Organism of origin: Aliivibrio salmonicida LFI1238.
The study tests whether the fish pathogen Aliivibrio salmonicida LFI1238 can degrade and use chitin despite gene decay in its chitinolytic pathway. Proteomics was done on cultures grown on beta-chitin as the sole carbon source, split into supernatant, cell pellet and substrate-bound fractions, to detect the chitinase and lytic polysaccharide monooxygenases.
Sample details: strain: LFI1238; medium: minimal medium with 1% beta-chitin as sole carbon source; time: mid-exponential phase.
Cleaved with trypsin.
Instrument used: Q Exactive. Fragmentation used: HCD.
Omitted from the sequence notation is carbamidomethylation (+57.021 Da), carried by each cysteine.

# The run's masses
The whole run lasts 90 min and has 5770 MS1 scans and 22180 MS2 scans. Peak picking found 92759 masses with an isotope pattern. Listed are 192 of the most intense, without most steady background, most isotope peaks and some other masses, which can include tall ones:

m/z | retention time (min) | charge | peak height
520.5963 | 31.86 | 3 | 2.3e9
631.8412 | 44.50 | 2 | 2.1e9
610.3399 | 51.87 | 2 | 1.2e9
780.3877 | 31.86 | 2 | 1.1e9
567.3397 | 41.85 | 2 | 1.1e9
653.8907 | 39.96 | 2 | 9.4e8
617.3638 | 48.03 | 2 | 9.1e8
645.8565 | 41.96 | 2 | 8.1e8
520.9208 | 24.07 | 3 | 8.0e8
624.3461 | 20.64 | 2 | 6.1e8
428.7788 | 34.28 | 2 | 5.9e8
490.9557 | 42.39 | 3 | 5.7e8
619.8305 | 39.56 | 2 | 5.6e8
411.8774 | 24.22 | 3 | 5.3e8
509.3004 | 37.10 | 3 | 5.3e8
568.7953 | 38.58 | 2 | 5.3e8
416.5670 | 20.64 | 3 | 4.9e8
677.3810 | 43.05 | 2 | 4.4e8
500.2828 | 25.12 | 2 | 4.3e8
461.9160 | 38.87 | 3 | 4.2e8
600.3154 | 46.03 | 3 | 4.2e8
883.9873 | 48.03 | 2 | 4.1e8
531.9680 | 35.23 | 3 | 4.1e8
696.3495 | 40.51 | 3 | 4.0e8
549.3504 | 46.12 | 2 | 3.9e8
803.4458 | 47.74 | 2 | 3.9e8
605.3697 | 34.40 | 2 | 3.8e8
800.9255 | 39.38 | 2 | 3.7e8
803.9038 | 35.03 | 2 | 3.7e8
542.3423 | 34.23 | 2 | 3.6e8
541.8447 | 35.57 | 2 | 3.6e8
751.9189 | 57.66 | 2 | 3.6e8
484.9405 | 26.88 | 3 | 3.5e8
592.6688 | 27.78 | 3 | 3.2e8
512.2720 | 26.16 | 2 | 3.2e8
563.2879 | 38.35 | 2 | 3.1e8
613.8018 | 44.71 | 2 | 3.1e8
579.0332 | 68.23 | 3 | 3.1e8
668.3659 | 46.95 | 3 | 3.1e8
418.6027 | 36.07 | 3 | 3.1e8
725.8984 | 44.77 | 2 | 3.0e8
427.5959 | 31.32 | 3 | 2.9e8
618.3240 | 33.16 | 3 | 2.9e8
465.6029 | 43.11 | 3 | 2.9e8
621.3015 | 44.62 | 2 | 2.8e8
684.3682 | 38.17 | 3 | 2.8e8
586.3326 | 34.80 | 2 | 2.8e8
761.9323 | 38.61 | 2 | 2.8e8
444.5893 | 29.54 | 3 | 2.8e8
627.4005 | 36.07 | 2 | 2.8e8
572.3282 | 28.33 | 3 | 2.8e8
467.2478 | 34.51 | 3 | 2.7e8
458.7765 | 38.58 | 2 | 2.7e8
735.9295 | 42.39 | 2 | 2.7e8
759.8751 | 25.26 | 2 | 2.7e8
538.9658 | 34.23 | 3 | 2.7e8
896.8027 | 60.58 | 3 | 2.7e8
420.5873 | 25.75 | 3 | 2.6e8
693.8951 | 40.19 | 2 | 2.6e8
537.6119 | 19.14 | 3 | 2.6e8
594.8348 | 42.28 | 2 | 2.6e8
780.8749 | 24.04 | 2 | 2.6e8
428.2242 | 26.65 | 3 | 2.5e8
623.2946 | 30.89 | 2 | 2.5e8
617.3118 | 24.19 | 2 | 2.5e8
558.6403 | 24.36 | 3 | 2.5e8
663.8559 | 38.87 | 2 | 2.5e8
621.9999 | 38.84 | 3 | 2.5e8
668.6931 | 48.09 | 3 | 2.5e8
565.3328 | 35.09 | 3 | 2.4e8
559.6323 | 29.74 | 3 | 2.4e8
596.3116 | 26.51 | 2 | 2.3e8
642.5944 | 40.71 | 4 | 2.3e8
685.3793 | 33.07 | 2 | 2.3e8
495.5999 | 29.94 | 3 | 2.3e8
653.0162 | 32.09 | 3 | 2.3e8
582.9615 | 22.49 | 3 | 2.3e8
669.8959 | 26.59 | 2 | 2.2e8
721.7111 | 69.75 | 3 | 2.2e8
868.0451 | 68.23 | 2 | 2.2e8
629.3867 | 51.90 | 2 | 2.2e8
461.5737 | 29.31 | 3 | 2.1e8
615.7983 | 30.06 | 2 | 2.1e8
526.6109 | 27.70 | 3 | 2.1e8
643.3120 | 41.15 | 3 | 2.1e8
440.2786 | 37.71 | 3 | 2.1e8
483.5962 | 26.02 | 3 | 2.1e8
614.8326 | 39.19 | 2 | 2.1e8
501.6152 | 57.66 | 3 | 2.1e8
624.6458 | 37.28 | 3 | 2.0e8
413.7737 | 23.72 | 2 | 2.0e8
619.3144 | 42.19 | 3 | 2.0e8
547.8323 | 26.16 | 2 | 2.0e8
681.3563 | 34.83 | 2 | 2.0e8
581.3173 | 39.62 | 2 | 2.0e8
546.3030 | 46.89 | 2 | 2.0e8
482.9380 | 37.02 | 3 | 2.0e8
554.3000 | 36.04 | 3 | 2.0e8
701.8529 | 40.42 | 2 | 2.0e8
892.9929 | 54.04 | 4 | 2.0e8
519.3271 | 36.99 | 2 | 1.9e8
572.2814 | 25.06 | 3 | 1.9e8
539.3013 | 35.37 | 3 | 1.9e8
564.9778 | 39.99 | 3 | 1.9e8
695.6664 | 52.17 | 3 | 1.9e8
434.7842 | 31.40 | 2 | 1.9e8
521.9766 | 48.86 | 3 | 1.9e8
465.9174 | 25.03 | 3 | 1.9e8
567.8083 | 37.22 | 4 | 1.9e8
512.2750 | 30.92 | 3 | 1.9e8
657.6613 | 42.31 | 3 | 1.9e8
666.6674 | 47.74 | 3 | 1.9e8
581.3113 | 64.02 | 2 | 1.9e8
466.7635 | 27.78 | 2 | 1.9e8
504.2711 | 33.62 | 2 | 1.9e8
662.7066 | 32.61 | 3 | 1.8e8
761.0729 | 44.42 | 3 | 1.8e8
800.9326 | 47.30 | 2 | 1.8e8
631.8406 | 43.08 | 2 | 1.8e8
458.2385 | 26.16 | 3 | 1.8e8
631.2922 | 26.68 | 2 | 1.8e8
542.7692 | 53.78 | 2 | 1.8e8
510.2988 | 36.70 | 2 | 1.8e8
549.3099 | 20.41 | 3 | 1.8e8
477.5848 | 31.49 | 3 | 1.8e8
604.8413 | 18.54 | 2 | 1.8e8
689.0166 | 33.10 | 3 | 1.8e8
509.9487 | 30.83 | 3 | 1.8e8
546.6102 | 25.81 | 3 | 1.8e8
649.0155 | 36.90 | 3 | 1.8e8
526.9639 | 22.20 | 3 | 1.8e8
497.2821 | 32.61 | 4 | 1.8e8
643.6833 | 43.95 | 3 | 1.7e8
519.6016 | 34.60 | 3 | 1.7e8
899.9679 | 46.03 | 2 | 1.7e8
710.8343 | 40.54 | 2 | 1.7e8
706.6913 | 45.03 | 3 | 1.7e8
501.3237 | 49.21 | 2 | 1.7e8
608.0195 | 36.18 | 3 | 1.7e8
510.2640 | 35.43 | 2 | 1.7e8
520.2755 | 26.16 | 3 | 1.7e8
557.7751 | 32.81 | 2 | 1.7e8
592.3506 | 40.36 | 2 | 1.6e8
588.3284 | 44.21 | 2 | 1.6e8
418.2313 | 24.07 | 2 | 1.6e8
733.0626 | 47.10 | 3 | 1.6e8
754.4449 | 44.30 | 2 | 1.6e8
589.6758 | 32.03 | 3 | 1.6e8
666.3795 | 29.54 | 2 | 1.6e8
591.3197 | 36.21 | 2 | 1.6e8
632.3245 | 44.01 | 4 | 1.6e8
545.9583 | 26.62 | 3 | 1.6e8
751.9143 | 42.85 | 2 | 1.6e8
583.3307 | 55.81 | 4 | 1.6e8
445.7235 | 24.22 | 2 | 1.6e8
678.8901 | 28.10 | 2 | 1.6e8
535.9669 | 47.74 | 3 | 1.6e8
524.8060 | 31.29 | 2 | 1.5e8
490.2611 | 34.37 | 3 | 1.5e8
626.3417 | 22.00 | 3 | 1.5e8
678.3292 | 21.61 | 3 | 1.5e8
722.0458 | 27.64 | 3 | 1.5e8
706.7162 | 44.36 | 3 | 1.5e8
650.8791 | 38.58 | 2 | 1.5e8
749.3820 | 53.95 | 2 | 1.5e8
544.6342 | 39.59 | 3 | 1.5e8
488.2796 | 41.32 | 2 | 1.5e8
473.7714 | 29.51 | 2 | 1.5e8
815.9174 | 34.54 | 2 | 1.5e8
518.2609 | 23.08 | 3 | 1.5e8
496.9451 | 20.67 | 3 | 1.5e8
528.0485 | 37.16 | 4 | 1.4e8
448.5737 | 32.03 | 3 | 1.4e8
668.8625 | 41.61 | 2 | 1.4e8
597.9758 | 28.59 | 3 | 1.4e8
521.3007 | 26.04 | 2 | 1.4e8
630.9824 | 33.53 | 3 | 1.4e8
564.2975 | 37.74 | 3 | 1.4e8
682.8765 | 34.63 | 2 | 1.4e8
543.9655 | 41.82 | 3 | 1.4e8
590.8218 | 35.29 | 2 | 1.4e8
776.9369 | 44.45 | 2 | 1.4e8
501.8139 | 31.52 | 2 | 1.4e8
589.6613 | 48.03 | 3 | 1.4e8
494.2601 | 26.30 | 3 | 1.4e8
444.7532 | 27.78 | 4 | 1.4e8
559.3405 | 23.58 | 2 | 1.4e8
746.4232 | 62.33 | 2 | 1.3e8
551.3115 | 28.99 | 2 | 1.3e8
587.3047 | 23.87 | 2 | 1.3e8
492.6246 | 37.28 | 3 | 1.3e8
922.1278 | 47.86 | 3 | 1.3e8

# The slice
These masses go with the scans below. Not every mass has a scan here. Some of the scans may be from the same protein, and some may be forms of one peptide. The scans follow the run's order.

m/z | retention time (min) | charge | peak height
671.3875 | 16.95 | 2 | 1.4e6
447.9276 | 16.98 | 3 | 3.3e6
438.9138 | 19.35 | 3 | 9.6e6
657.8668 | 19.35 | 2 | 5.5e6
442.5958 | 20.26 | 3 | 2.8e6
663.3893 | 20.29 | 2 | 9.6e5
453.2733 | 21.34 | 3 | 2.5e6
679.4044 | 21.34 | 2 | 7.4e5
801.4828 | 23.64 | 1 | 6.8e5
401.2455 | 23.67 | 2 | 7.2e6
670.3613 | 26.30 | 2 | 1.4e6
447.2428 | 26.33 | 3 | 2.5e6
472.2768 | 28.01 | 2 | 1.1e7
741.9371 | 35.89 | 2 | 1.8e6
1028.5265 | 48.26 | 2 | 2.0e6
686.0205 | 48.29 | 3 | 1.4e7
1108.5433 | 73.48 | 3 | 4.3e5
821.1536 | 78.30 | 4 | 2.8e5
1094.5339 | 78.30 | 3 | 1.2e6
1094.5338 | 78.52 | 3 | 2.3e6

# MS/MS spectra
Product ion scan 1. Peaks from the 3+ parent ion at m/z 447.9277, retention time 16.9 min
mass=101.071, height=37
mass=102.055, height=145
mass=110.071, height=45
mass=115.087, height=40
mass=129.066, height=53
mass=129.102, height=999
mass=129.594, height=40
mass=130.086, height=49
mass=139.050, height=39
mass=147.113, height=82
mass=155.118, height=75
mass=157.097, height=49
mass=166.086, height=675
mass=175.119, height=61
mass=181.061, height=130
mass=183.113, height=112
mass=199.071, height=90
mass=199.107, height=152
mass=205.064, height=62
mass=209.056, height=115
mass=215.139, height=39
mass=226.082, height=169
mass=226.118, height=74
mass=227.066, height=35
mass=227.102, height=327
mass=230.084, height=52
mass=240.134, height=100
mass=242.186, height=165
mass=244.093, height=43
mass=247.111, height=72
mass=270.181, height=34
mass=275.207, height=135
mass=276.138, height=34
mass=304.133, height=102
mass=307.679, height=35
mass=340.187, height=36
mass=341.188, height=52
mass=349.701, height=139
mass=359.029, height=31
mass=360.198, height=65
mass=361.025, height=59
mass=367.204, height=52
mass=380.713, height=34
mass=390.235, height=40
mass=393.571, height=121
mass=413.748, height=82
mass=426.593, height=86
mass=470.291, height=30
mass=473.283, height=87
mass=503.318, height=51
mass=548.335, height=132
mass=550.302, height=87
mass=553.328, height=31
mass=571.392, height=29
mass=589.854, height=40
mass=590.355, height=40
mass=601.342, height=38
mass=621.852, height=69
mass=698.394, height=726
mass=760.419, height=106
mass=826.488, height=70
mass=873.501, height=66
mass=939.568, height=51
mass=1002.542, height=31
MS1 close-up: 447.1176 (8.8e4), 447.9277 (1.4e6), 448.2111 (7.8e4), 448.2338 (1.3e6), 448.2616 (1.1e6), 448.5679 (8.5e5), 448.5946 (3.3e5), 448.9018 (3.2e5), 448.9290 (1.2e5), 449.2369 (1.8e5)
Peak identities:
* 101.071 = immonium Q
* 175.119 = y1
* 183.113 = b2-CH4SO
* 240.134 = b3-CH4SO
* 247.111 = b2
* 270.181 = internal-GVL
* 276.138 = a3
* 304.133 = b3
* 341.188 = y6-NH3^2+
* 349.701 = y6^2+
* 360.198 = y3
* 413.748 = y7^2+
* 426.593 = precursor-CH4SO^3+
* 470.291 = y8^2+
* 473.283 = y4
* 548.335 = y10^2+
* 589.854 = y11-CH4SO^2+
* 590.355 = y11-CH4SO^2+ isotope
* 601.342 = y5
* 621.852 = y11^2+
* 698.394 = y6
* 826.488 = y7
* 939.568 = y8
Shortlist:
#1 VM[Oxidation]GVLKPQIQGR	confident
Probable co-eluting peptide: ENPEIGAELDKK, 3+, precursor 448.23. Ions: y1 147.113, b2 244.093, y2 275.207, y3 390.235, y4 503.318, y7 760.419, y8 873.501, y9 1002.542

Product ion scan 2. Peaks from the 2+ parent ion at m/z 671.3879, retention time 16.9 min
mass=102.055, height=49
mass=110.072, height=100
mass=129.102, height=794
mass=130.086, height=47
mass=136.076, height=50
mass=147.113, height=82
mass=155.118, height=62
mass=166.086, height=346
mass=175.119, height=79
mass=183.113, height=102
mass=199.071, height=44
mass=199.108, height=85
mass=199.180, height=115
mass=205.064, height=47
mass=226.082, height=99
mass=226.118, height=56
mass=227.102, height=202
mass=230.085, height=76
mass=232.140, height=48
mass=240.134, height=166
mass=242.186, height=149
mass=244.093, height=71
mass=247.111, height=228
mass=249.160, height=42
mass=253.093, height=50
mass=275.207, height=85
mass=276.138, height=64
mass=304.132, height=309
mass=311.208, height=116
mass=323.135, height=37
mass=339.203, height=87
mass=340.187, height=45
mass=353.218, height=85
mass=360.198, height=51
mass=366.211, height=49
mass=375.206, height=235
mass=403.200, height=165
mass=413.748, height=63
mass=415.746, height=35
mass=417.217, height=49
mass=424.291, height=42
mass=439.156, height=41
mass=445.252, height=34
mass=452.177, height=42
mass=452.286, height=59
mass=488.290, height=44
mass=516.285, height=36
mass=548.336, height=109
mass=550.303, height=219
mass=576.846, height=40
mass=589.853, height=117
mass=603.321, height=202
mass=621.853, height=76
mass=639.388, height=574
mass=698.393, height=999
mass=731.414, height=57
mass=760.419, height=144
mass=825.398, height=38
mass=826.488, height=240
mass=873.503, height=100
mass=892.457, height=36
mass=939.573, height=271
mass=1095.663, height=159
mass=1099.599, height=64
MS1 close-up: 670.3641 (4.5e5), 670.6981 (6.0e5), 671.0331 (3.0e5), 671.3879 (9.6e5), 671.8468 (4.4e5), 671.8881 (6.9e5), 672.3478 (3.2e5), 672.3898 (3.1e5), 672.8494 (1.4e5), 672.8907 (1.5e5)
The same neutral mass as scan 1, at another charge and at about the same time. Recurring here: that scan's y1, y3, y6, y7, y7^2+, y8, y10^2+ and y11^2+.
Peak identities:
* 175.119 = y1
* 183.113 = b2-CH4SO
* 232.140 = y2
* 240.134 = b3-CH4SO
* 247.111 = b2
* 276.138 = a3
* 304.132 = b3
* 339.203 = b4-CH4SO
* 360.198 = y3
* 375.206 = a4
* 403.200 = b4
* 413.748 = y7^2+
* 417.217 = internal-M[Oxidation]GVL
* 452.286 = b5-CH4SO
* 488.290 = a5
* 516.285 = b5
* 548.336 = y10^2+
* 589.853 = y11-CH4SO^2+
* 621.853 = y11^2+
* 639.388 = precursor-CH4SO^2+
* 698.393 = y6
* 826.488 = y7
* 939.573 = y8
* 1095.663 = y10
Shortlist:
#1 VM[Oxidation]GVLKPQIQGR	confident

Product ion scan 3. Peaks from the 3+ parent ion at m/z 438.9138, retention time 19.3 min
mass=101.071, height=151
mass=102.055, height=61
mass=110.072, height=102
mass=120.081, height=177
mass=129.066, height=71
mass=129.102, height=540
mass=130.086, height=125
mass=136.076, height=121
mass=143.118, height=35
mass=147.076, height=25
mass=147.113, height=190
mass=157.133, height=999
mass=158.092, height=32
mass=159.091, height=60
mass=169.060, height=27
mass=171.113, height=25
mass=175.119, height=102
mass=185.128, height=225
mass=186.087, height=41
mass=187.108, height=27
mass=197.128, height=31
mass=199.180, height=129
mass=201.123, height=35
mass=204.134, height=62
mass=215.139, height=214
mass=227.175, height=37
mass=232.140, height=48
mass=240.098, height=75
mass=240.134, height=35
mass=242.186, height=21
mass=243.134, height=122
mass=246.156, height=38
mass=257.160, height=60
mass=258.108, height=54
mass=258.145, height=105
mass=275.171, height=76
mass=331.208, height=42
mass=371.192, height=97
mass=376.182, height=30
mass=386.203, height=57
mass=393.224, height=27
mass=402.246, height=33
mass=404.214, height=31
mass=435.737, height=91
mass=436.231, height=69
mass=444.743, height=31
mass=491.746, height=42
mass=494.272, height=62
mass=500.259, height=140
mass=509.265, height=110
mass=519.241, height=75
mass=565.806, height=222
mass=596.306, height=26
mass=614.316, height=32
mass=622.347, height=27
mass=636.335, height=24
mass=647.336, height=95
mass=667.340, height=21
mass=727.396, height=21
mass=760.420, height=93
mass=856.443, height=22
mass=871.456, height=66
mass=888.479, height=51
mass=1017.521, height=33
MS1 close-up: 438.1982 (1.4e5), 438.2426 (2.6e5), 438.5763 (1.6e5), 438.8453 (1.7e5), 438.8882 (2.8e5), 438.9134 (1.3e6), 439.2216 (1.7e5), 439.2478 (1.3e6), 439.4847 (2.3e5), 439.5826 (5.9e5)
Peak identities:
* 101.071 = immonium Q
* 102.055 = immonium E
* 129.102 = y1-H2O
* 130.086 = y1-NH3
* 147.113 = y1
* 157.133 = a2
* 185.128 = b2
* 199.180 = internal-LI-CO
* 215.139 = internal-IE-CO
* 227.175 = internal-LI
* 240.098 = internal-EQ-H2O
* 242.186 = internal-LK
* 243.134 = internal-IE
* 257.160 = y2-H2O
* 258.108 = internal-EQ
* 258.145 = y2-NH3
* 275.171 = y2
* 371.192 = internal-IEQ
* 386.203 = y3-H2O
* 404.214 = y3
* 435.737 = y7-H2O^2+
* 436.231 = y7-NH3^2+
* 444.743 = y7^2+
* 500.259 = y8-H2O^2+
* 509.265 = y8^2+
* 519.241 = y4
* 565.806 = y9^2+
* 622.347 = y10^2+
* 647.336 = y5
* 760.420 = y6
* 871.456 = y7-NH3
* 888.479 = y7
* 1017.521 = y8
Shortlist:
#1 ALIEQLKDEQK	confident

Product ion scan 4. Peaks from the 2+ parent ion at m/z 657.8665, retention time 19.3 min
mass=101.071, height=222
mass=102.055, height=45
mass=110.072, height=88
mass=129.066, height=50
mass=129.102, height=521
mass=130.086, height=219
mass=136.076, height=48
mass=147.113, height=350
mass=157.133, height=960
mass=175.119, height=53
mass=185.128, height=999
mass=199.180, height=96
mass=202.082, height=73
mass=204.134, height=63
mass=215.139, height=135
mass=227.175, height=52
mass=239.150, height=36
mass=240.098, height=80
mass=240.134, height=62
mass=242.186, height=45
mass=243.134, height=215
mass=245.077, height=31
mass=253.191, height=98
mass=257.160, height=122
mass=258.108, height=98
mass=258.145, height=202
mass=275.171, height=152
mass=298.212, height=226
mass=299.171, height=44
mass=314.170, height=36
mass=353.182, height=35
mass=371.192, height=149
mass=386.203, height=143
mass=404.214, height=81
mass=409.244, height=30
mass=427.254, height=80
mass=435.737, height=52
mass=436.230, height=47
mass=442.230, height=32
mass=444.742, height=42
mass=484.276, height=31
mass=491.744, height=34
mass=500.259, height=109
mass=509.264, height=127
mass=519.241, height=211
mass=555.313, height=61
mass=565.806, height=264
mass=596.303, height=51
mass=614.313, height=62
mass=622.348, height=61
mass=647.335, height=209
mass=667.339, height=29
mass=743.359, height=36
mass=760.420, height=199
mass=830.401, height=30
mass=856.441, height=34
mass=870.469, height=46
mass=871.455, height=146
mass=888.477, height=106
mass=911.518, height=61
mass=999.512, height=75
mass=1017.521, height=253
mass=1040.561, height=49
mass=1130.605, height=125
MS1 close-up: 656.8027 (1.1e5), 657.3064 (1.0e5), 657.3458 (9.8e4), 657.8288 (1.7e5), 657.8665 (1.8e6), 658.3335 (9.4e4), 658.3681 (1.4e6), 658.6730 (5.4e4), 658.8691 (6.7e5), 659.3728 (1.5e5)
The same neutral mass as scan 3, at another charge and at about the same time. The peaks in common include that scan's y5, y6, y7, y7^2+, y8, y8^2+, y9^2+ and y10^2+.
Peak identities:
* 101.071 = immonium Q
* 102.055 = immonium E
* 129.102 = y1-H2O
* 130.086 = y1-NH3
* 147.113 = y1
* 157.133 = a2
* 185.128 = b2
* 199.180 = internal-LI-CO
* 215.139 = internal-IE-CO
* 227.175 = internal-LI
* 240.098 = internal-EQ-H2O
* 242.186 = internal-LK
* 243.134 = internal-IE
* 245.077 = internal-DE
* 257.160 = y2-H2O
* 258.108 = internal-EQ
* 258.145 = y2-NH3
* 275.171 = y2
* 298.212 = b3
* 353.182 = internal-IEQ-H2O
* 371.192 = internal-IEQ
* 386.203 = y3-H2O
* 404.214 = y3
* 409.244 = b4-H2O
* 427.254 = b4
* 435.737 = y7-H2O^2+
* 436.230 = y7-NH3^2+
* 444.742 = y7^2+
* 484.276 = internal-LIEQ
* 500.259 = y8-H2O^2+
* 509.264 = y8^2+
* 519.241 = y4
* 555.313 = b5
* 565.806 = y9^2+
* 622.348 = y10^2+
* 647.335 = y5
* 760.420 = y6
* 870.469 = y7-H2O
* 871.455 = y7-NH3
* 888.477 = y7
* 911.518 = b8
* 999.512 = y8-H2O
* 1017.521 = y8
* 1040.561 = b9
* 1130.605 = y9
Shortlist:
#1 ALIEQLKDEQK	confident

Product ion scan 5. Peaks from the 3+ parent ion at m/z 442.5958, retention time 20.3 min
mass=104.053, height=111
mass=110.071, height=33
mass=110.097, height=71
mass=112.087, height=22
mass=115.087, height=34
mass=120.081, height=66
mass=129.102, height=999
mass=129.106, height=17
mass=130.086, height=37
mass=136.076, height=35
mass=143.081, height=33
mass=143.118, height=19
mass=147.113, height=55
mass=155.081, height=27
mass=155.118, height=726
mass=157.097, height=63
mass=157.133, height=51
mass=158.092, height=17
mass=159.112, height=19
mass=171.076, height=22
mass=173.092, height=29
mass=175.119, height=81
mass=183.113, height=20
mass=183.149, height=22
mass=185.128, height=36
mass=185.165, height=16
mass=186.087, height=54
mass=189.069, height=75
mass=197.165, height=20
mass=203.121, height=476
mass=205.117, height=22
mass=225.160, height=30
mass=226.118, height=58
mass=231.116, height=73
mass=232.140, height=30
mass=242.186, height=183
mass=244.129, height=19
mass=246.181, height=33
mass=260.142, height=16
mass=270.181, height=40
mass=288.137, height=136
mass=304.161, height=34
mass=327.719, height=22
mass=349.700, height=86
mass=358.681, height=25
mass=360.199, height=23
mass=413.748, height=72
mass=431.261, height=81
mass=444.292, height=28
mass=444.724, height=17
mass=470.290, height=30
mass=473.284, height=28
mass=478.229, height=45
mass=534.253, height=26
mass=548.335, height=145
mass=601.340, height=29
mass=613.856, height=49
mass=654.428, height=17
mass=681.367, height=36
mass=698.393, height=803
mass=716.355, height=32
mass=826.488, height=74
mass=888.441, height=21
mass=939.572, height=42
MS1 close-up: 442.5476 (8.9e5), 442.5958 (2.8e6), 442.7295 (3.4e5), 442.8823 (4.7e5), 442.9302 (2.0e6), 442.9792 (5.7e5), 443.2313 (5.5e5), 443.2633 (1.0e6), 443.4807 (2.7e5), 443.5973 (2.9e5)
Relative to scan 2, the neutral mass is about 16.00 Da lighter. Recurring here: that scan's y1, y2, y3, y6, y7, y7^2+, y8 and y10^2+. Shifted by that mass, divided by the ion's charge: that scan's b2 to 231.116, b3 to 288.137, y11^2+ to 613.856.
Peak identities:
* 104.053 = immonium M
* 112.087 = immonium R-NH3
* 129.102 = internal-GV-CO
* 157.097 = internal-GV
* 158.092 = y1-NH3
* 175.119 = y1
* 186.087 = internal-QG
* 189.069 = internal-MG
* 203.121 = a2
* 226.118 = internal-PQ
* 231.116 = b2
* 232.140 = y2
* 242.186 = internal-LK
* 260.142 = a3
* 270.181 = internal-GVL
* 288.137 = b3
* 349.700 = y6^2+
* 360.199 = y3
* 413.748 = y7^2+
* 470.290 = y8^2+
* 473.284 = y4
* 548.335 = y10^2+
* 601.340 = y5
* 613.856 = y11^2+
* 681.367 = y6-NH3
* 698.393 = y6
* 826.488 = y7
* 939.572 = y8
Shortlist:
#1 VMGVLKPQIQGR	confident

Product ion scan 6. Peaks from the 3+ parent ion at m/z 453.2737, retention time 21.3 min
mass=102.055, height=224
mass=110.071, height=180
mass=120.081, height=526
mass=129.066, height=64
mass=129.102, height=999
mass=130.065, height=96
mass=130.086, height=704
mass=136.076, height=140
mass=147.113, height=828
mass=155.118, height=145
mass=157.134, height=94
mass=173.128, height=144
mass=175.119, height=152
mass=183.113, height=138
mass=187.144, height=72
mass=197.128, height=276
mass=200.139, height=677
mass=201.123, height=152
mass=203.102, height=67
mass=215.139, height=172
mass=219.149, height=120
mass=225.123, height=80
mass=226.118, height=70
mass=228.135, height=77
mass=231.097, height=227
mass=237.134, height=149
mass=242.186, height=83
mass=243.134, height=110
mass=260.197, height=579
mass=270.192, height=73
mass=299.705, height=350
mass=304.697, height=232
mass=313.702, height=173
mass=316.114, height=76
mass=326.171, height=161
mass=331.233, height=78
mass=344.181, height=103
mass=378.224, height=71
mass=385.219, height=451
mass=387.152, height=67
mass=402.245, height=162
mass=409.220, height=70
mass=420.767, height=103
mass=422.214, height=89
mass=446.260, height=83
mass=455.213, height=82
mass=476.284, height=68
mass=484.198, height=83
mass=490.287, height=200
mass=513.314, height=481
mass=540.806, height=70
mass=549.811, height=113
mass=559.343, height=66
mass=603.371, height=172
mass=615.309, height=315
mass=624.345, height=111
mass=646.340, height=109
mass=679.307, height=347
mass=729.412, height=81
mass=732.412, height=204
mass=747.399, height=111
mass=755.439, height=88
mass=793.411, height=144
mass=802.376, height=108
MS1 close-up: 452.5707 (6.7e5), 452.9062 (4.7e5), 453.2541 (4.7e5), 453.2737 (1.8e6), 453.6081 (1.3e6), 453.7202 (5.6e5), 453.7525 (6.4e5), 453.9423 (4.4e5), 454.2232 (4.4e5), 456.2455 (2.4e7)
Peak identities:
* 102.055 = immonium E
* 129.102 = y1-H2O
* 130.086 = y1-NH3
* 147.113 = y1
* 237.134 = y4-NH3^2+
* 242.186 = y2-H2O
* 260.197 = y2
* 270.192 = b2
* 304.697 = b5-H2O^2+
* 313.702 = b5^2+
* 326.171 = internal-ELT-H2O
* 344.181 = internal-ELT
* 378.224 = b6^2+
* 385.219 = b3
* 476.284 = b8-H2O^2+
* 490.287 = y4
* 513.314 = b4
* 540.806 = b9-H2O^2+
* 549.811 = b9^2+
* 603.371 = y5
* 732.412 = y6
* 755.439 = b6
Shortlist:
#1 RLDKIELTEIK	confident
Probable co-eluting peptide: VHCSILAEDAIK, 3+, precursor 452.57. Ions: y3 331.233, y4 446.260, b4 484.198, y6 646.340

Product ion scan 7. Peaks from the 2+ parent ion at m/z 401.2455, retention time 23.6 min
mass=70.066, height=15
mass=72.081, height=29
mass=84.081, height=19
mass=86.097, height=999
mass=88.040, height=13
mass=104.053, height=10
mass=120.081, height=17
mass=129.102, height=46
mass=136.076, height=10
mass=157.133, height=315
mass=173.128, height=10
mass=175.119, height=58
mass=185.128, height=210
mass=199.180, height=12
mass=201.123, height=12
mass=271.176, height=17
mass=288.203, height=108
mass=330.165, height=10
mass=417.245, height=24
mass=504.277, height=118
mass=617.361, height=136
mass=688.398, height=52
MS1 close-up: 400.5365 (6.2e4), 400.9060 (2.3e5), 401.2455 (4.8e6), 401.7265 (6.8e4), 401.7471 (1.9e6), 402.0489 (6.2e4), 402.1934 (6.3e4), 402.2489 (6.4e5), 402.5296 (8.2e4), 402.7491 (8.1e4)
Peak identities:
* 86.097 = immonium L/I
* 157.133 = a2
* 173.128 = internal-LS-CO
* 175.119 = y1
* 185.128 = b2
* 201.123 = internal-LS
* 271.176 = y2-NH3
* 288.203 = y2
* 330.165 = internal-LSE
* 417.245 = y3
* 504.277 = y4
* 617.361 = y5
* 688.398 = y6
Shortlist:
#1 LALSEIR	confident

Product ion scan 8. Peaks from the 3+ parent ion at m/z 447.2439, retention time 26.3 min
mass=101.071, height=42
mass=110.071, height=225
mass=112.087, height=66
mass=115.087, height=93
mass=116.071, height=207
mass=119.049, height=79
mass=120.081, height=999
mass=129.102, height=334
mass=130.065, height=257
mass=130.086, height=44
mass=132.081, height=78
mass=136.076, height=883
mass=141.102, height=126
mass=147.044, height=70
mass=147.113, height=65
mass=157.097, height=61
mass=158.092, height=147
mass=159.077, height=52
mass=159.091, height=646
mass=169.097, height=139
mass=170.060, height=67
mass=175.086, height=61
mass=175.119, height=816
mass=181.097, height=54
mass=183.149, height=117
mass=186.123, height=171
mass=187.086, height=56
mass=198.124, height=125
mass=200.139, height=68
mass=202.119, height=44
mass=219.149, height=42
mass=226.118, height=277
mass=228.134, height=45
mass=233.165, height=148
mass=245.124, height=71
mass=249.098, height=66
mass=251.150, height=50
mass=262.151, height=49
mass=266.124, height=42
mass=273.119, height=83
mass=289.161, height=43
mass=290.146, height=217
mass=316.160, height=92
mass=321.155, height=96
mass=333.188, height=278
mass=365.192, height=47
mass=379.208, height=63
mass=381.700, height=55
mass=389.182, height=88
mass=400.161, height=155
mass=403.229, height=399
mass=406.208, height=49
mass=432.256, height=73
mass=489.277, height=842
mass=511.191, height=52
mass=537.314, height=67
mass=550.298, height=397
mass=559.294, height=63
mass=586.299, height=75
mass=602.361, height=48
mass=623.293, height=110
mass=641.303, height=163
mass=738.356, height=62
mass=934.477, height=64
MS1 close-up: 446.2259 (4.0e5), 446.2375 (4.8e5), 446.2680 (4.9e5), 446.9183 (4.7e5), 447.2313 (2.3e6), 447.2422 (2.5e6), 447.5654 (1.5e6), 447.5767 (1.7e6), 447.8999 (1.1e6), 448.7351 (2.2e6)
Peak identities:
* 101.071 = immonium Q
* 110.071 = immonium H
* 112.087 = immonium R-NH3
* 120.081 = immonium F
* 158.092 = y1-NH3
* 175.119 = y1
* 228.134 = internal-GVA
* 245.124 = y2-NH3
* 262.151 = y2
* 316.160 = y3-NH3
* 321.155 = b5^2+
* 333.188 = y3
* 379.208 = b3
* 400.161 = internal-HFD
* 432.256 = y4
* 489.277 = y5
* 602.361 = y6
* 623.293 = b5-H2O
* 641.303 = b5
* 738.356 = b6
Shortlist:
#1 IQHFDPLGVASR	confident

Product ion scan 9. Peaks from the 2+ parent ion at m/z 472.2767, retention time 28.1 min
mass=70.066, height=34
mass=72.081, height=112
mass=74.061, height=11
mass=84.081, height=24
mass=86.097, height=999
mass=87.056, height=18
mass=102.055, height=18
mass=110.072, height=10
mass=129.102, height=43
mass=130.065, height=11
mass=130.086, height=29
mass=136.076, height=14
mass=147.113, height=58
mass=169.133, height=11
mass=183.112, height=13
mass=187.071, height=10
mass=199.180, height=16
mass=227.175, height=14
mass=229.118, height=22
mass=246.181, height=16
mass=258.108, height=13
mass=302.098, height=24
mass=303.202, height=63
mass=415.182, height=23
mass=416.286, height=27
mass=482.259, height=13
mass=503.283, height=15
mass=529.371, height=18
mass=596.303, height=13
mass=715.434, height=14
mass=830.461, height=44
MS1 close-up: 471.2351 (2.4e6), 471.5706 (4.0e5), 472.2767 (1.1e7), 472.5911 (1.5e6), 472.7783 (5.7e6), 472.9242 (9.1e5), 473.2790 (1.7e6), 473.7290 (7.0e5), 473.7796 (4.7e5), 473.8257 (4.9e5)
Peak identities:
* 72.081 = immonium V
* 84.081 = immonium K-NH3
* 86.097 = immonium L/I
* 102.055 = immonium E
* 129.102 = y1-H2O
* 130.086 = y1-NH3
* 147.113 = y1
* 187.071 = internal-EG
* 229.118 = b2
* 715.434 = y7
* 830.461 = y8
Shortlist:
#1 LDIGLVEGK	fairly confident

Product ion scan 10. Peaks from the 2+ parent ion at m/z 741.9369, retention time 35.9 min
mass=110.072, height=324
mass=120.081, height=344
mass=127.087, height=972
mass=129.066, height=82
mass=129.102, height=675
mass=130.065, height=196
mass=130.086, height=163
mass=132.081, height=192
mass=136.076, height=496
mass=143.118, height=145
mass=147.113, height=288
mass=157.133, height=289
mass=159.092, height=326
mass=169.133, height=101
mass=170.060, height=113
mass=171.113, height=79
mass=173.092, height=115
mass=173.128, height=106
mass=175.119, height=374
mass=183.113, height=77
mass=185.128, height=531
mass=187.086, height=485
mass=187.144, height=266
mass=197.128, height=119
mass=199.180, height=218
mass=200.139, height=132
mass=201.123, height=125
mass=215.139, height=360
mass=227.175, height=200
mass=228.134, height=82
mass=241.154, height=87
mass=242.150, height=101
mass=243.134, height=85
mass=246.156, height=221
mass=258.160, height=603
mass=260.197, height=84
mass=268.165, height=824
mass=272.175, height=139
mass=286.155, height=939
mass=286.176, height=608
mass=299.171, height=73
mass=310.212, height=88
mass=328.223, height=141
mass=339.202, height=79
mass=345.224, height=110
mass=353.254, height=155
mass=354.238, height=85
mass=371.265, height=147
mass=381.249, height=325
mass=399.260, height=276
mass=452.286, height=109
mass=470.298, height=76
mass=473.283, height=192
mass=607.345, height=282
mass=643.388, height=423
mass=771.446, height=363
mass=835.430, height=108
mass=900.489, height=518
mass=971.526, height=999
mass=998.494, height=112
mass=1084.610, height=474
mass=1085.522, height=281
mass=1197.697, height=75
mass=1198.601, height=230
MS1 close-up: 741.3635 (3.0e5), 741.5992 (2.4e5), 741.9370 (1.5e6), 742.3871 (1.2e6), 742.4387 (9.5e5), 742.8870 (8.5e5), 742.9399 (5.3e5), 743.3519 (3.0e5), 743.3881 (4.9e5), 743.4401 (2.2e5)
Peak identities:
* 157.133 = a2
* 175.119 = y1
* 185.128 = b2
* 246.156 = y2
* 268.165 = b3-H2O
* 286.176 = b3
* 299.171 = internal-QGI
* 310.212 = internal-TLL-H2O
* 328.223 = internal-TLL
* 345.224 = y3
* 371.265 = a4
* 381.249 = b4-H2O
* 399.260 = b4
* 473.283 = y4
* 643.388 = y6
* 771.446 = y7
* 900.489 = y8
* 971.526 = y9
* 1084.610 = y10
* 1197.697 = y11
Shortlist:
#1 IATLLAEQGIQVAR	confident
Probable co-eluting peptide: VWLSYNNPSYLK, 2+, precursor 742.38. Ions: y1 147.113, y2 260.197, b2 286.155, y5 607.345, y7 835.430, y8 998.494, y9 1085.522, y10 1198.601

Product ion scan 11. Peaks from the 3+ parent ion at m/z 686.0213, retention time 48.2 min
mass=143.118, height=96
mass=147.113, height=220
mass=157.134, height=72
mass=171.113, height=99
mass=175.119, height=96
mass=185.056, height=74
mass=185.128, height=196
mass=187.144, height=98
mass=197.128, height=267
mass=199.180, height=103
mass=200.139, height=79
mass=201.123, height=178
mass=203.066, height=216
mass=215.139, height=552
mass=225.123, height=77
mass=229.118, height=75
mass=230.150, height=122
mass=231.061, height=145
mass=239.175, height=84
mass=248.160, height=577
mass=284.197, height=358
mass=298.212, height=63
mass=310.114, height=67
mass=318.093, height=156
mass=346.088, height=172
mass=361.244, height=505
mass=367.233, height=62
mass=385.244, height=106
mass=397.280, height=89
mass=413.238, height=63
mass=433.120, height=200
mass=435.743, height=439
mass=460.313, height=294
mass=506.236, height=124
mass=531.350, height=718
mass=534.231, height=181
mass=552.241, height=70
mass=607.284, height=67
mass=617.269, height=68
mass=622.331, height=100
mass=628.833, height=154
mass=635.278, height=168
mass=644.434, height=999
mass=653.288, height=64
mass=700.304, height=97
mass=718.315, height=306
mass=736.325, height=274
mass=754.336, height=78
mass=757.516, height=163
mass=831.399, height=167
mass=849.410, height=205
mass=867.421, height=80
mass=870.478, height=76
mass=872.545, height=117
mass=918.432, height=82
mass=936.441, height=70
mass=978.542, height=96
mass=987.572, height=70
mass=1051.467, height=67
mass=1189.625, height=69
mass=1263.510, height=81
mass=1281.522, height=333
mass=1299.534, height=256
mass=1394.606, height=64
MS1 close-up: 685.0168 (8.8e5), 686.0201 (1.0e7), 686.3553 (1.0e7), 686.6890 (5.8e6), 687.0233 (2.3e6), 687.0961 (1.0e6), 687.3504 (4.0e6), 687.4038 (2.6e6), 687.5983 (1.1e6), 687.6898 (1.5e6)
Peak identities:
* 143.118 = internal-AV-CO
* 147.113 = y1
* 157.134 = internal-IA-CO
* 171.113 = internal-AV
* 185.056 = internal-SD-H2O
* 185.128 = internal-IA
* 201.123 = internal-LS
* 203.066 = internal-SD
* 215.139 = a2
* 225.123 = b2-H2O
* 229.118 = internal-ID
* 230.150 = y2-H2O
* 231.061 = internal-DD
* 248.160 = y2
* 284.197 = internal-IAV
* 298.212 = internal-IIA
* 310.114 = internal-DGH
* 318.093 = internal-SDD
* 346.088 = internal-DDD
* 361.244 = y3
* 385.244 = internal-AVLT
* 397.280 = internal-IIAV
* 413.238 = internal-DIIA
* 433.120 = internal-SDDD
* 460.313 = y4
* 531.350 = y5
* 534.231 = b5-H2O
* 552.241 = b5
* 635.278 = b6-H2O
* 644.434 = y6
* 653.288 = b6
* 736.325 = b7-H2O
* 754.336 = b7
* 757.516 = y7
* 849.410 = b8-H2O
* 867.421 = b8
* 872.545 = y8
* 936.441 = b9-H2O
* 987.572 = y9
* 1051.467 = b10-H2O
* 1189.625 = y11
* 1281.522 = b12-H2O
* 1299.534 = b12
* 1394.606 = b13-H2O
Shortlist:
#1 EIDGHTTLSDDDIIAVLTK	confident

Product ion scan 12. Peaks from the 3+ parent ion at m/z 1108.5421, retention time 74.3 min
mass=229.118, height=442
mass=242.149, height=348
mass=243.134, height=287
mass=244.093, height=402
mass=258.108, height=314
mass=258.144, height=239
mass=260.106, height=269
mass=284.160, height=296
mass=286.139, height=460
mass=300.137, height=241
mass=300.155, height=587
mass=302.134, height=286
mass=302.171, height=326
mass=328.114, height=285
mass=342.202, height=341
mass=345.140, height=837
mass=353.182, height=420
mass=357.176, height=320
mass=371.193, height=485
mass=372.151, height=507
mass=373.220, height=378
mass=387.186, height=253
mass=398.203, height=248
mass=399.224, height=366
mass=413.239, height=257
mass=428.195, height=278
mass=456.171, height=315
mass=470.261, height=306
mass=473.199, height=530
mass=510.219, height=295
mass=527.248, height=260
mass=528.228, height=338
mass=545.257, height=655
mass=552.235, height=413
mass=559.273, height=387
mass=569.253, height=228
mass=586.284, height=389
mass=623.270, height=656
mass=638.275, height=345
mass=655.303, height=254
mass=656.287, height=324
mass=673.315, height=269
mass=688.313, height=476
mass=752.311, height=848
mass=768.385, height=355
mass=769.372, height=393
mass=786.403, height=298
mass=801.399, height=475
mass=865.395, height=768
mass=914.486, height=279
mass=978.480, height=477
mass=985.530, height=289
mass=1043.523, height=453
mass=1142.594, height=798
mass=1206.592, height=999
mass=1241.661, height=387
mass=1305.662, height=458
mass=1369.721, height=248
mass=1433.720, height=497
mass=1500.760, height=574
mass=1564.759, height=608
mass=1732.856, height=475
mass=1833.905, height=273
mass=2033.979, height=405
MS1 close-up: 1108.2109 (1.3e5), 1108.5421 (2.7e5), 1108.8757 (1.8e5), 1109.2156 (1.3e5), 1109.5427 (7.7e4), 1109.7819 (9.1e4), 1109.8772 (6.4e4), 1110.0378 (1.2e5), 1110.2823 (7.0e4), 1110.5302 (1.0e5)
Peak identities:
* 242.149 = internal-AVA
* 243.134 = b2
* 258.144 = y2-H2O
* 286.139 = internal-DAV
* 300.155 = internal-LDA
* 342.202 = internal-ILD
* 345.140 = internal-TNE
* 353.182 = internal-EQI-H2O
* 357.176 = internal-DAVA
* 371.193 = internal-EQI
* 372.151 = internal-NEQ
* 387.186 = y3-H2O
* 399.224 = internal-LDAV
* 413.239 = internal-ILDA
* 470.261 = internal-QILD
* 473.199 = internal-TNEQ
* 545.257 = y9-H2O^2+
* 552.235 = y4
* 559.273 = y5-CH4SO
* 569.253 = b5-H2O
* 623.270 = y5
* 688.313 = y6-CH4SO
* 752.311 = y6
* 801.399 = y7-CH4SO
* 865.395 = y7
* 914.486 = y8-CH4SO
* 978.480 = y8
* 1043.523 = y9-CH4SO
* 1142.594 = y10-CH4SO
* 1206.592 = y10
* 1241.661 = y11-CH4SO
* 1305.662 = y11
* 1369.721 = y12-CH4SO
* 1433.720 = y12
* 1500.760 = y13-CH4SO
* 1564.759 = y13
* 1732.856 = y15-H2O
* 1833.905 = y16-CH4SO
* 2033.979 = y18-CH4SO
Shortlist:
#1 [Acetyl]-SITNEQILDAVAEM[Oxidation]SVMQVVELIEAM[Oxidation]EEK	fairly confident

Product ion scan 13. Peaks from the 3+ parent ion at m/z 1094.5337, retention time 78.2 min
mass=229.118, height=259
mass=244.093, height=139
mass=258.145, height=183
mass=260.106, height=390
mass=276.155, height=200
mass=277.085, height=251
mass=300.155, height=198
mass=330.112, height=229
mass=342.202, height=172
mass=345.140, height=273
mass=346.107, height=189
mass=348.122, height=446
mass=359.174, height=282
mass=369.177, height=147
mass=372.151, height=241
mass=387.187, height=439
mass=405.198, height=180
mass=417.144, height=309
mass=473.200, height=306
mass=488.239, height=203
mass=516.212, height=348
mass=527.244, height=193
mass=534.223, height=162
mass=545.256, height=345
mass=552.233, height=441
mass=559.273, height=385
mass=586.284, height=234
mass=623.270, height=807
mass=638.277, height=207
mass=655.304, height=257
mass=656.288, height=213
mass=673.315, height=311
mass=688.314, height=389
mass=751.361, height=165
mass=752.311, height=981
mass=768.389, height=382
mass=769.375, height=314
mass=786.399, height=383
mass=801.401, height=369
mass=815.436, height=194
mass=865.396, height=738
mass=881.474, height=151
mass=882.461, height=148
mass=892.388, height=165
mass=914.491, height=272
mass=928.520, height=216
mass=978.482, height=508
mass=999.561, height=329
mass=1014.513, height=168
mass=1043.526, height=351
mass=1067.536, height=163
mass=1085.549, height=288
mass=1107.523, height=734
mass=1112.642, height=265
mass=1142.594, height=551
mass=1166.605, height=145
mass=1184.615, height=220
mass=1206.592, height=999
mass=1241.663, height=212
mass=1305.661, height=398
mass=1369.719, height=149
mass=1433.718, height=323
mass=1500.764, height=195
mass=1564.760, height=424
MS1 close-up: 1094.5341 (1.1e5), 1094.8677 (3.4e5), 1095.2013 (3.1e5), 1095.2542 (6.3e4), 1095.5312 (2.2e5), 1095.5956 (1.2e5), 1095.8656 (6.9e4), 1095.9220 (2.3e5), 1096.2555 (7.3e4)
Against scan 12, this peptide measures about 42.03 Da lighter. The peaks in common include scan 12's y5, y6, y7, y8, y10, y11, y12 and y13.
Peak identities:
* 229.118 = internal-LD
* 244.093 = internal-NE
* 258.145 = y2-H2O
* 260.106 = internal-MQ
* 276.155 = y2
* 277.085 = internal-EM[Oxidation]
* 300.155 = internal-LDA
* 330.112 = internal-AEM[Oxidation]-H2O
* 342.202 = internal-ILD
* 345.140 = internal-TNE
* 348.122 = internal-AEM[Oxidation]
* 359.174 = internal-VMQ
* 372.151 = internal-NEQ
* 387.187 = y3-H2O
* 405.198 = y3
* 473.200 = internal-TNEQ
* 527.244 = b5-H2O
* 534.223 = y4-H2O
* 545.256 = b5
* 552.233 = y4
* 559.273 = y5-CH4SO
* 623.270 = y5
* 655.304 = b6-H2O
* 656.288 = b6-NH3
* 673.315 = b6
* 688.314 = y6-CH4SO
* 752.311 = y6
* 768.389 = b7-H2O
* 769.375 = b7-NH3
* 786.399 = b7
* 801.401 = y7-CH4SO
* 865.396 = y7
* 881.474 = b8-H2O
* 882.461 = b8-NH3
* 978.482 = y8
* 1014.513 = b9
* 1043.526 = y9-CH4SO
* 1067.536 = b10-H2O
* 1085.549 = b10
* 1107.523 = y9
* 1142.594 = y10-CH4SO
* 1166.605 = b11-H2O
* 1184.615 = b11
* 1206.592 = y10
* 1241.663 = y11-CH4SO
* 1305.661 = y11
* 1369.719 = y12-CH4SO
* 1433.718 = y12
* 1500.764 = y13-CH4SO
* 1564.760 = y13
Shortlist:
#1 SITNEQILDAVAEM[Oxidation]SVMQVVELIEAM[Oxidation]EEK	fairly confident

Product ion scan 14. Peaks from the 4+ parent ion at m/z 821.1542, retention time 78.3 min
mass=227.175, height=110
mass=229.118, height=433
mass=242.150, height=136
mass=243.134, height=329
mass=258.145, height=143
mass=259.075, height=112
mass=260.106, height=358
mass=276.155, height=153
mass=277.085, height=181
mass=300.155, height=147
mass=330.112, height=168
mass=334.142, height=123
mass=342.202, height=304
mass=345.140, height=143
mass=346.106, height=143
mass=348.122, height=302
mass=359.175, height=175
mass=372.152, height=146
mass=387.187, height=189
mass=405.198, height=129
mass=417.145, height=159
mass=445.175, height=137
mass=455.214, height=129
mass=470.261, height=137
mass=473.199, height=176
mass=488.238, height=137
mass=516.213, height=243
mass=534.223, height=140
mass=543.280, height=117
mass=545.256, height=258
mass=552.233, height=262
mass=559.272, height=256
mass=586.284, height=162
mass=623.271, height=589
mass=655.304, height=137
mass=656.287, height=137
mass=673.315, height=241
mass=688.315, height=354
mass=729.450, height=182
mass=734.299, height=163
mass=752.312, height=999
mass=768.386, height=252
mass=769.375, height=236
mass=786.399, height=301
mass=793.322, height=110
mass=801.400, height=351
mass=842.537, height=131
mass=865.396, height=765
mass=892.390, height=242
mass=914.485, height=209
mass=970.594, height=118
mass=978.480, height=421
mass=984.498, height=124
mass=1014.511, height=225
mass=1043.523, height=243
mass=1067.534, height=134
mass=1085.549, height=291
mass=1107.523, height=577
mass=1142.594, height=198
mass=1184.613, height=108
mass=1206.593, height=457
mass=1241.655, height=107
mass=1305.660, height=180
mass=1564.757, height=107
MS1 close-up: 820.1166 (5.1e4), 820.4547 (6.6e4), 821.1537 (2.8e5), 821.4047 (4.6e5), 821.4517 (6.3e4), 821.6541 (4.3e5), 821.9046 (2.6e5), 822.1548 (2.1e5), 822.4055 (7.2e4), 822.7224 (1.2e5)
Same neutral mass as scan 13, in a different charge state and at about the same time. The peaks in common include scan 13's y5, y6, y7, y8, y9, y10, y11 and y13.
Peak identities:
* 227.175 = internal-IL
* 229.118 = internal-LD
* 242.150 = internal-QI
* 243.134 = internal-EL
* 258.145 = y2-H2O
* 259.075 = internal-EM[Oxidation]-H2O
* 260.106 = internal-MQ
* 276.155 = y2
* 277.085 = internal-EM[Oxidation]
* 300.155 = internal-LDA
* 330.112 = internal-AEM[Oxidation]-H2O
* 334.142 = internal-M[Oxidation]SV
* 342.202 = internal-ILD
* 345.140 = internal-TNE
* 348.122 = internal-AEM[Oxidation]
* 359.175 = internal-VMQ
* 372.152 = internal-NEQ
* 387.187 = y3-H2O
* 405.198 = y3
* 470.261 = internal-QILD
* 473.199 = internal-TNEQ
* 488.238 = y4-CH4SO
* 534.223 = y4-H2O
* 545.256 = b5
* 552.233 = y4
* 559.272 = y5-CH4SO
* 623.271 = y5
* 655.304 = b6-H2O
* 656.287 = b6-NH3
* 673.315 = b6
* 688.315 = y6-CH4SO
* 734.299 = y6-H2O
* 752.312 = y6
* 768.386 = b7-H2O
* 769.375 = b7-NH3
* 786.399 = b7
* 801.400 = y7-CH4SO
* 865.396 = y7
* 914.485 = y8-CH4SO
* 978.480 = y8
* 1014.511 = b9
* 1043.523 = y9-CH4SO
* 1067.534 = b10-H2O
* 1085.549 = b10
* 1107.523 = y9
* 1142.594 = y10-CH4SO
* 1184.613 = b11
* 1206.593 = y10
* 1241.655 = y11-CH4SO
* 1305.660 = y11
* 1564.757 = y13
Shortlist:
#1 SITNEQILDAVAEM[Oxidation]SVMQVVELIEAM[Oxidation]EEK	fairly confident
#2 SITNEQILDAVAEMSVM[Oxidation]QVVELIEAM[Oxidation]EEK	doubtful

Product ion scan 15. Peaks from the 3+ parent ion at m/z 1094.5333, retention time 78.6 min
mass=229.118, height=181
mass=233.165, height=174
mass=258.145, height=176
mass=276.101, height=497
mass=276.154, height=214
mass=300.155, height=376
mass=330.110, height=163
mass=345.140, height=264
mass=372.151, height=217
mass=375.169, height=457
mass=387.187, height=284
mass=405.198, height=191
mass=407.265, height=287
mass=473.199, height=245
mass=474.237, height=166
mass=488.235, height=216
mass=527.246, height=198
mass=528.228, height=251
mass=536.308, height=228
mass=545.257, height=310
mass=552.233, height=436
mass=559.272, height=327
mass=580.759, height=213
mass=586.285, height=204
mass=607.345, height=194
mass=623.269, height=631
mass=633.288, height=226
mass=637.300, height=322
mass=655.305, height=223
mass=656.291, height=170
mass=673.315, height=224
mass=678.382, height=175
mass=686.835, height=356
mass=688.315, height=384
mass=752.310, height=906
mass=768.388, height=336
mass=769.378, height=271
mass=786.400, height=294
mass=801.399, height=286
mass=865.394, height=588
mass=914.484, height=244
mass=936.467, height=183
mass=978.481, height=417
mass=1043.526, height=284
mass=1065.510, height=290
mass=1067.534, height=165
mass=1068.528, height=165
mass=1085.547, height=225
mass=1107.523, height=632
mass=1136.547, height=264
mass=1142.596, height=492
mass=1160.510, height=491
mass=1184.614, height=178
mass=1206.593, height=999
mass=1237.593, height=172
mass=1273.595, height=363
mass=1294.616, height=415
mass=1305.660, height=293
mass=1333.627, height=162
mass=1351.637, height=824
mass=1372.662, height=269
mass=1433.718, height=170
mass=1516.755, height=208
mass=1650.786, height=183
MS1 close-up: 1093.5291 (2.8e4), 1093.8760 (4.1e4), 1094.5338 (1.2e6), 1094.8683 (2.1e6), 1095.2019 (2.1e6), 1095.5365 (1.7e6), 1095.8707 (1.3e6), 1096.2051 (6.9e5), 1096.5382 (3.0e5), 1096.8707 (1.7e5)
Same precursor as scan 13 and at about the same time. A modification may sit on another residue here, which would move the fragments between the two sites. Shared peaks include scan 13's y5, y6, y7, y8, y9, y10, y11 and y12.
Peak identities:
* 229.118 = internal-LD
* 258.145 = y2-H2O
* 276.101 = internal-M[Oxidation]Q
* 276.154 = y2
* 300.155 = internal-LDA
* 345.140 = internal-TNE
* 372.151 = internal-NEQ
* 375.169 = internal-VM[Oxidation]Q
* 387.187 = y3-H2O
* 405.198 = y3
* 473.199 = internal-TNEQ
* 474.237 = internal-VM[Oxidation]QV
* 488.235 = y4-CH4SO
* 527.246 = b5-H2O
* 528.228 = b5-NH3
* 545.257 = b5
* 552.233 = y4
* 559.272 = y5-CH4SO
* 623.269 = y5
* 655.305 = b6-H2O
* 656.291 = b6-NH3
* 673.315 = b6
* 688.315 = y6-CH4SO
* 752.310 = y6
* 768.388 = b7-H2O
* 769.378 = b7-NH3
* 786.400 = b7
* 801.399 = y7-CH4SO
* 865.394 = y7
* 914.484 = y8-CH4SO
* 978.481 = y8
* 1043.526 = y9-CH4SO
* 1067.534 = b10-H2O
* 1068.528 = b10-NH3
* 1085.547 = b10
* 1107.523 = y9
* 1142.596 = y10-CH4SO
* 1184.614 = b11
* 1206.593 = y10
* 1305.660 = y11
* 1433.718 = y12
* 1516.755 = y13-CH4SO
Shortlist:
#1 SITNEQILDAVAEMSVM[Oxidation]QVVELIEAM[Oxidation]EEK	leaning
#2 SITNEQILDAVAEM[Oxidation]SVMQVVELIEAM[Oxidation]EEK	doubtful

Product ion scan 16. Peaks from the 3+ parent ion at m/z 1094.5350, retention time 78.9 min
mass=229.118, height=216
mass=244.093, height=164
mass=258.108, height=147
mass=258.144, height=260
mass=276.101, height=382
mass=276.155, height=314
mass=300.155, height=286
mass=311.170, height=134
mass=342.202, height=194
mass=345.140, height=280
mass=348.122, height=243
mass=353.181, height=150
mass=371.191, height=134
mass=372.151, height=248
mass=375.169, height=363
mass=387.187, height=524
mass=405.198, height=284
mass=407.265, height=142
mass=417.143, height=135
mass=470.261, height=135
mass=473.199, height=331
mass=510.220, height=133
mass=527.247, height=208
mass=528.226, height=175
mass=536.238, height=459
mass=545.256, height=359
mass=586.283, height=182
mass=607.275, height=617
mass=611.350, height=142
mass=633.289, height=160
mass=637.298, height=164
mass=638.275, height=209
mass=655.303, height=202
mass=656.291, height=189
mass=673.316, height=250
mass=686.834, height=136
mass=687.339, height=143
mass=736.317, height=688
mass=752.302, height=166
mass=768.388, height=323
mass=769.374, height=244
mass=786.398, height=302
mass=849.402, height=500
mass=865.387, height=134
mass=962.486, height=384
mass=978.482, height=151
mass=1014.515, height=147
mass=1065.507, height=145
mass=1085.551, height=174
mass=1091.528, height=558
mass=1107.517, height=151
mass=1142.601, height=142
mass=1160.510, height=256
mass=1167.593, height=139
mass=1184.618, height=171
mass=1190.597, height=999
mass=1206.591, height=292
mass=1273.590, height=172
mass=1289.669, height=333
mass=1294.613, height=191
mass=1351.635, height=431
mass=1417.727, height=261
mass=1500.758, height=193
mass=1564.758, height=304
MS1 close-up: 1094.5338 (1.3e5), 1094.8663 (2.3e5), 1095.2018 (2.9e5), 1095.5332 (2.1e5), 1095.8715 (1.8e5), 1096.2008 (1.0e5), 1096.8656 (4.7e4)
The same precursor as scan 13. A modification may sit on another residue here, which would move the fragments between the two sites. Shared peaks include that scan's b6, b7, b9, b10, b11, y2, y3 and y13.
Peak identities:
* 229.118 = internal-LD
* 244.093 = internal-NE
* 258.108 = internal-EQ
* 258.144 = y2-H2O
* 276.101 = internal-M[Oxidation]Q
* 276.155 = y2
* 300.155 = internal-LDA
* 342.202 = internal-ILD
* 345.140 = internal-TNE
* 348.122 = internal-AEM[Oxidation]
* 353.181 = internal-EQI-H2O
* 371.191 = internal-EQI
* 372.151 = internal-NEQ
* 375.169 = internal-VM[Oxidation]Q
* 387.187 = y3-H2O
* 405.198 = y3
* 470.261 = internal-QILD
* 473.199 = internal-TNEQ
* 527.247 = b5-H2O
* 528.226 = b5-NH3
* 536.238 = y4
* 545.256 = b5
* 607.275 = y5
* 655.303 = b6-H2O
* 656.291 = b6-NH3
* 673.316 = b6
* 736.317 = y6
* 768.388 = b7-H2O
* 769.374 = b7-NH3
* 786.398 = b7
* 849.402 = y7
* 962.486 = y8
* 1014.515 = b9
* 1085.551 = b10
* 1091.528 = y9
* 1167.593 = b11-NH3
* 1184.618 = b11
* 1190.597 = y10
* 1289.669 = y11
* 1417.727 = y12
* 1500.758 = y13-CH4SO
* 1564.758 = y13
Shortlist:
#1 SITNEQILDAVAEM[Oxidation]SVM[Oxidation]QVVELIEAMEEK	confident
Probable co-eluting peptide: LFQEDPETEAIVM[Oxidation]IGEIGGTAEEEAAEFIK, 3+, precursor 1094.86. Ions: y3 407.265, b5 633.289, y9 1065.507, b10 1160.510, b11 1273.590, y12 1294.613, y13 1351.635

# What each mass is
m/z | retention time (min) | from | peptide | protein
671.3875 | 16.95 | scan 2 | VM[Oxidation]GVLKPQIQGR | Glutamyl-tRNA amidotransferase (B6EM16)
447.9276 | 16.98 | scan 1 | VM[Oxidation]GVLKPQIQGR | Glutamyl-tRNA amidotransferase (B6EM16)
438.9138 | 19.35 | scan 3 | ALIEQLKDEQK | Glutamyl-tRNA amidotransferase (B6EM16)
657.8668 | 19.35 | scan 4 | ALIEQLKDEQK | Glutamyl-tRNA amidotransferase (B6EM16)
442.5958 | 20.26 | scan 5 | VMGVLKPQIQGR | Glutamyl-tRNA amidotransferase (B6EM16)
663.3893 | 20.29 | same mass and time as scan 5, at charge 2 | VMGVLKPQIQGR | Glutamyl-tRNA amidotransferase (B6EM16)
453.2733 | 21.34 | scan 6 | RLDKIELTEIK | Probable ATP-binding protein YbiT (B6ESH6)
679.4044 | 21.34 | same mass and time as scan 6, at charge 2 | RLDKIELTEIK | Probable ATP-binding protein YbiT (B6ESH6)
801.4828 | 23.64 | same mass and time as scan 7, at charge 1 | LALSEIR | Glutamyl-tRNA amidotransferase (B6EM16)
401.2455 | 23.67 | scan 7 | LALSEIR | Glutamyl-tRNA amidotransferase (B6EM16)
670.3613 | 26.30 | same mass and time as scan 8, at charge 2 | IQHFDPLGVASR | rpoN
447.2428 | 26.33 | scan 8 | IQHFDPLGVASR | rpoN
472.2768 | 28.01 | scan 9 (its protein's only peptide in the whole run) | LDIGLVEGK | HTH-type transciptional regulator, LysR-family (B6EGE7) (rests on one peptide)
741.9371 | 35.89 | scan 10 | IATLLAEQGIQVAR | rpoN
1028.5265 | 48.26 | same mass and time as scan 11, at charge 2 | EIDGHTTLSDDDIIAVLTK | Glutamyl-tRNA amidotransferase (B6EM16)
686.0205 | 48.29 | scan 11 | EIDGHTTLSDDDIIAVLTK | Glutamyl-tRNA amidotransferase (B6EM16)
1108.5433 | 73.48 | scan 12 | [Acetyl]-SITNEQILDAVAEM[Oxidation]SVMQVVELIEAM[Oxidation]EEK | rplL
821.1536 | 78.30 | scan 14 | SITNEQILDAVAEM[Oxidation]SVMQVVELIEAM[Oxidation]EEK (site uncertain) | rplL
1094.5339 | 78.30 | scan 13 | SITNEQILDAVAEM[Oxidation]SVMQVVELIEAM[Oxidation]EEK | rplL
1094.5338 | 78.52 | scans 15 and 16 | SITNEQILDAVAEM[Oxidation]SVM[Oxidation]QVVELIEAMEEK | rplL

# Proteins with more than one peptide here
- Scans 1, 2, 3, 4, 5, 7 and 11: 4 peptides of Glutamyl-tRNA amidotransferase (VSAL_I2695, B6EM16). These scans cover residues 2-12, 28-34, 37-55 and 121-132 of its 147 residues.
- Scans 8 and 10: 2 peptides of RNA polymerase sigma-54 factor (rpoN, B6EMA2). These scans cover residues 194-205 and 454-467 of its 489 residues.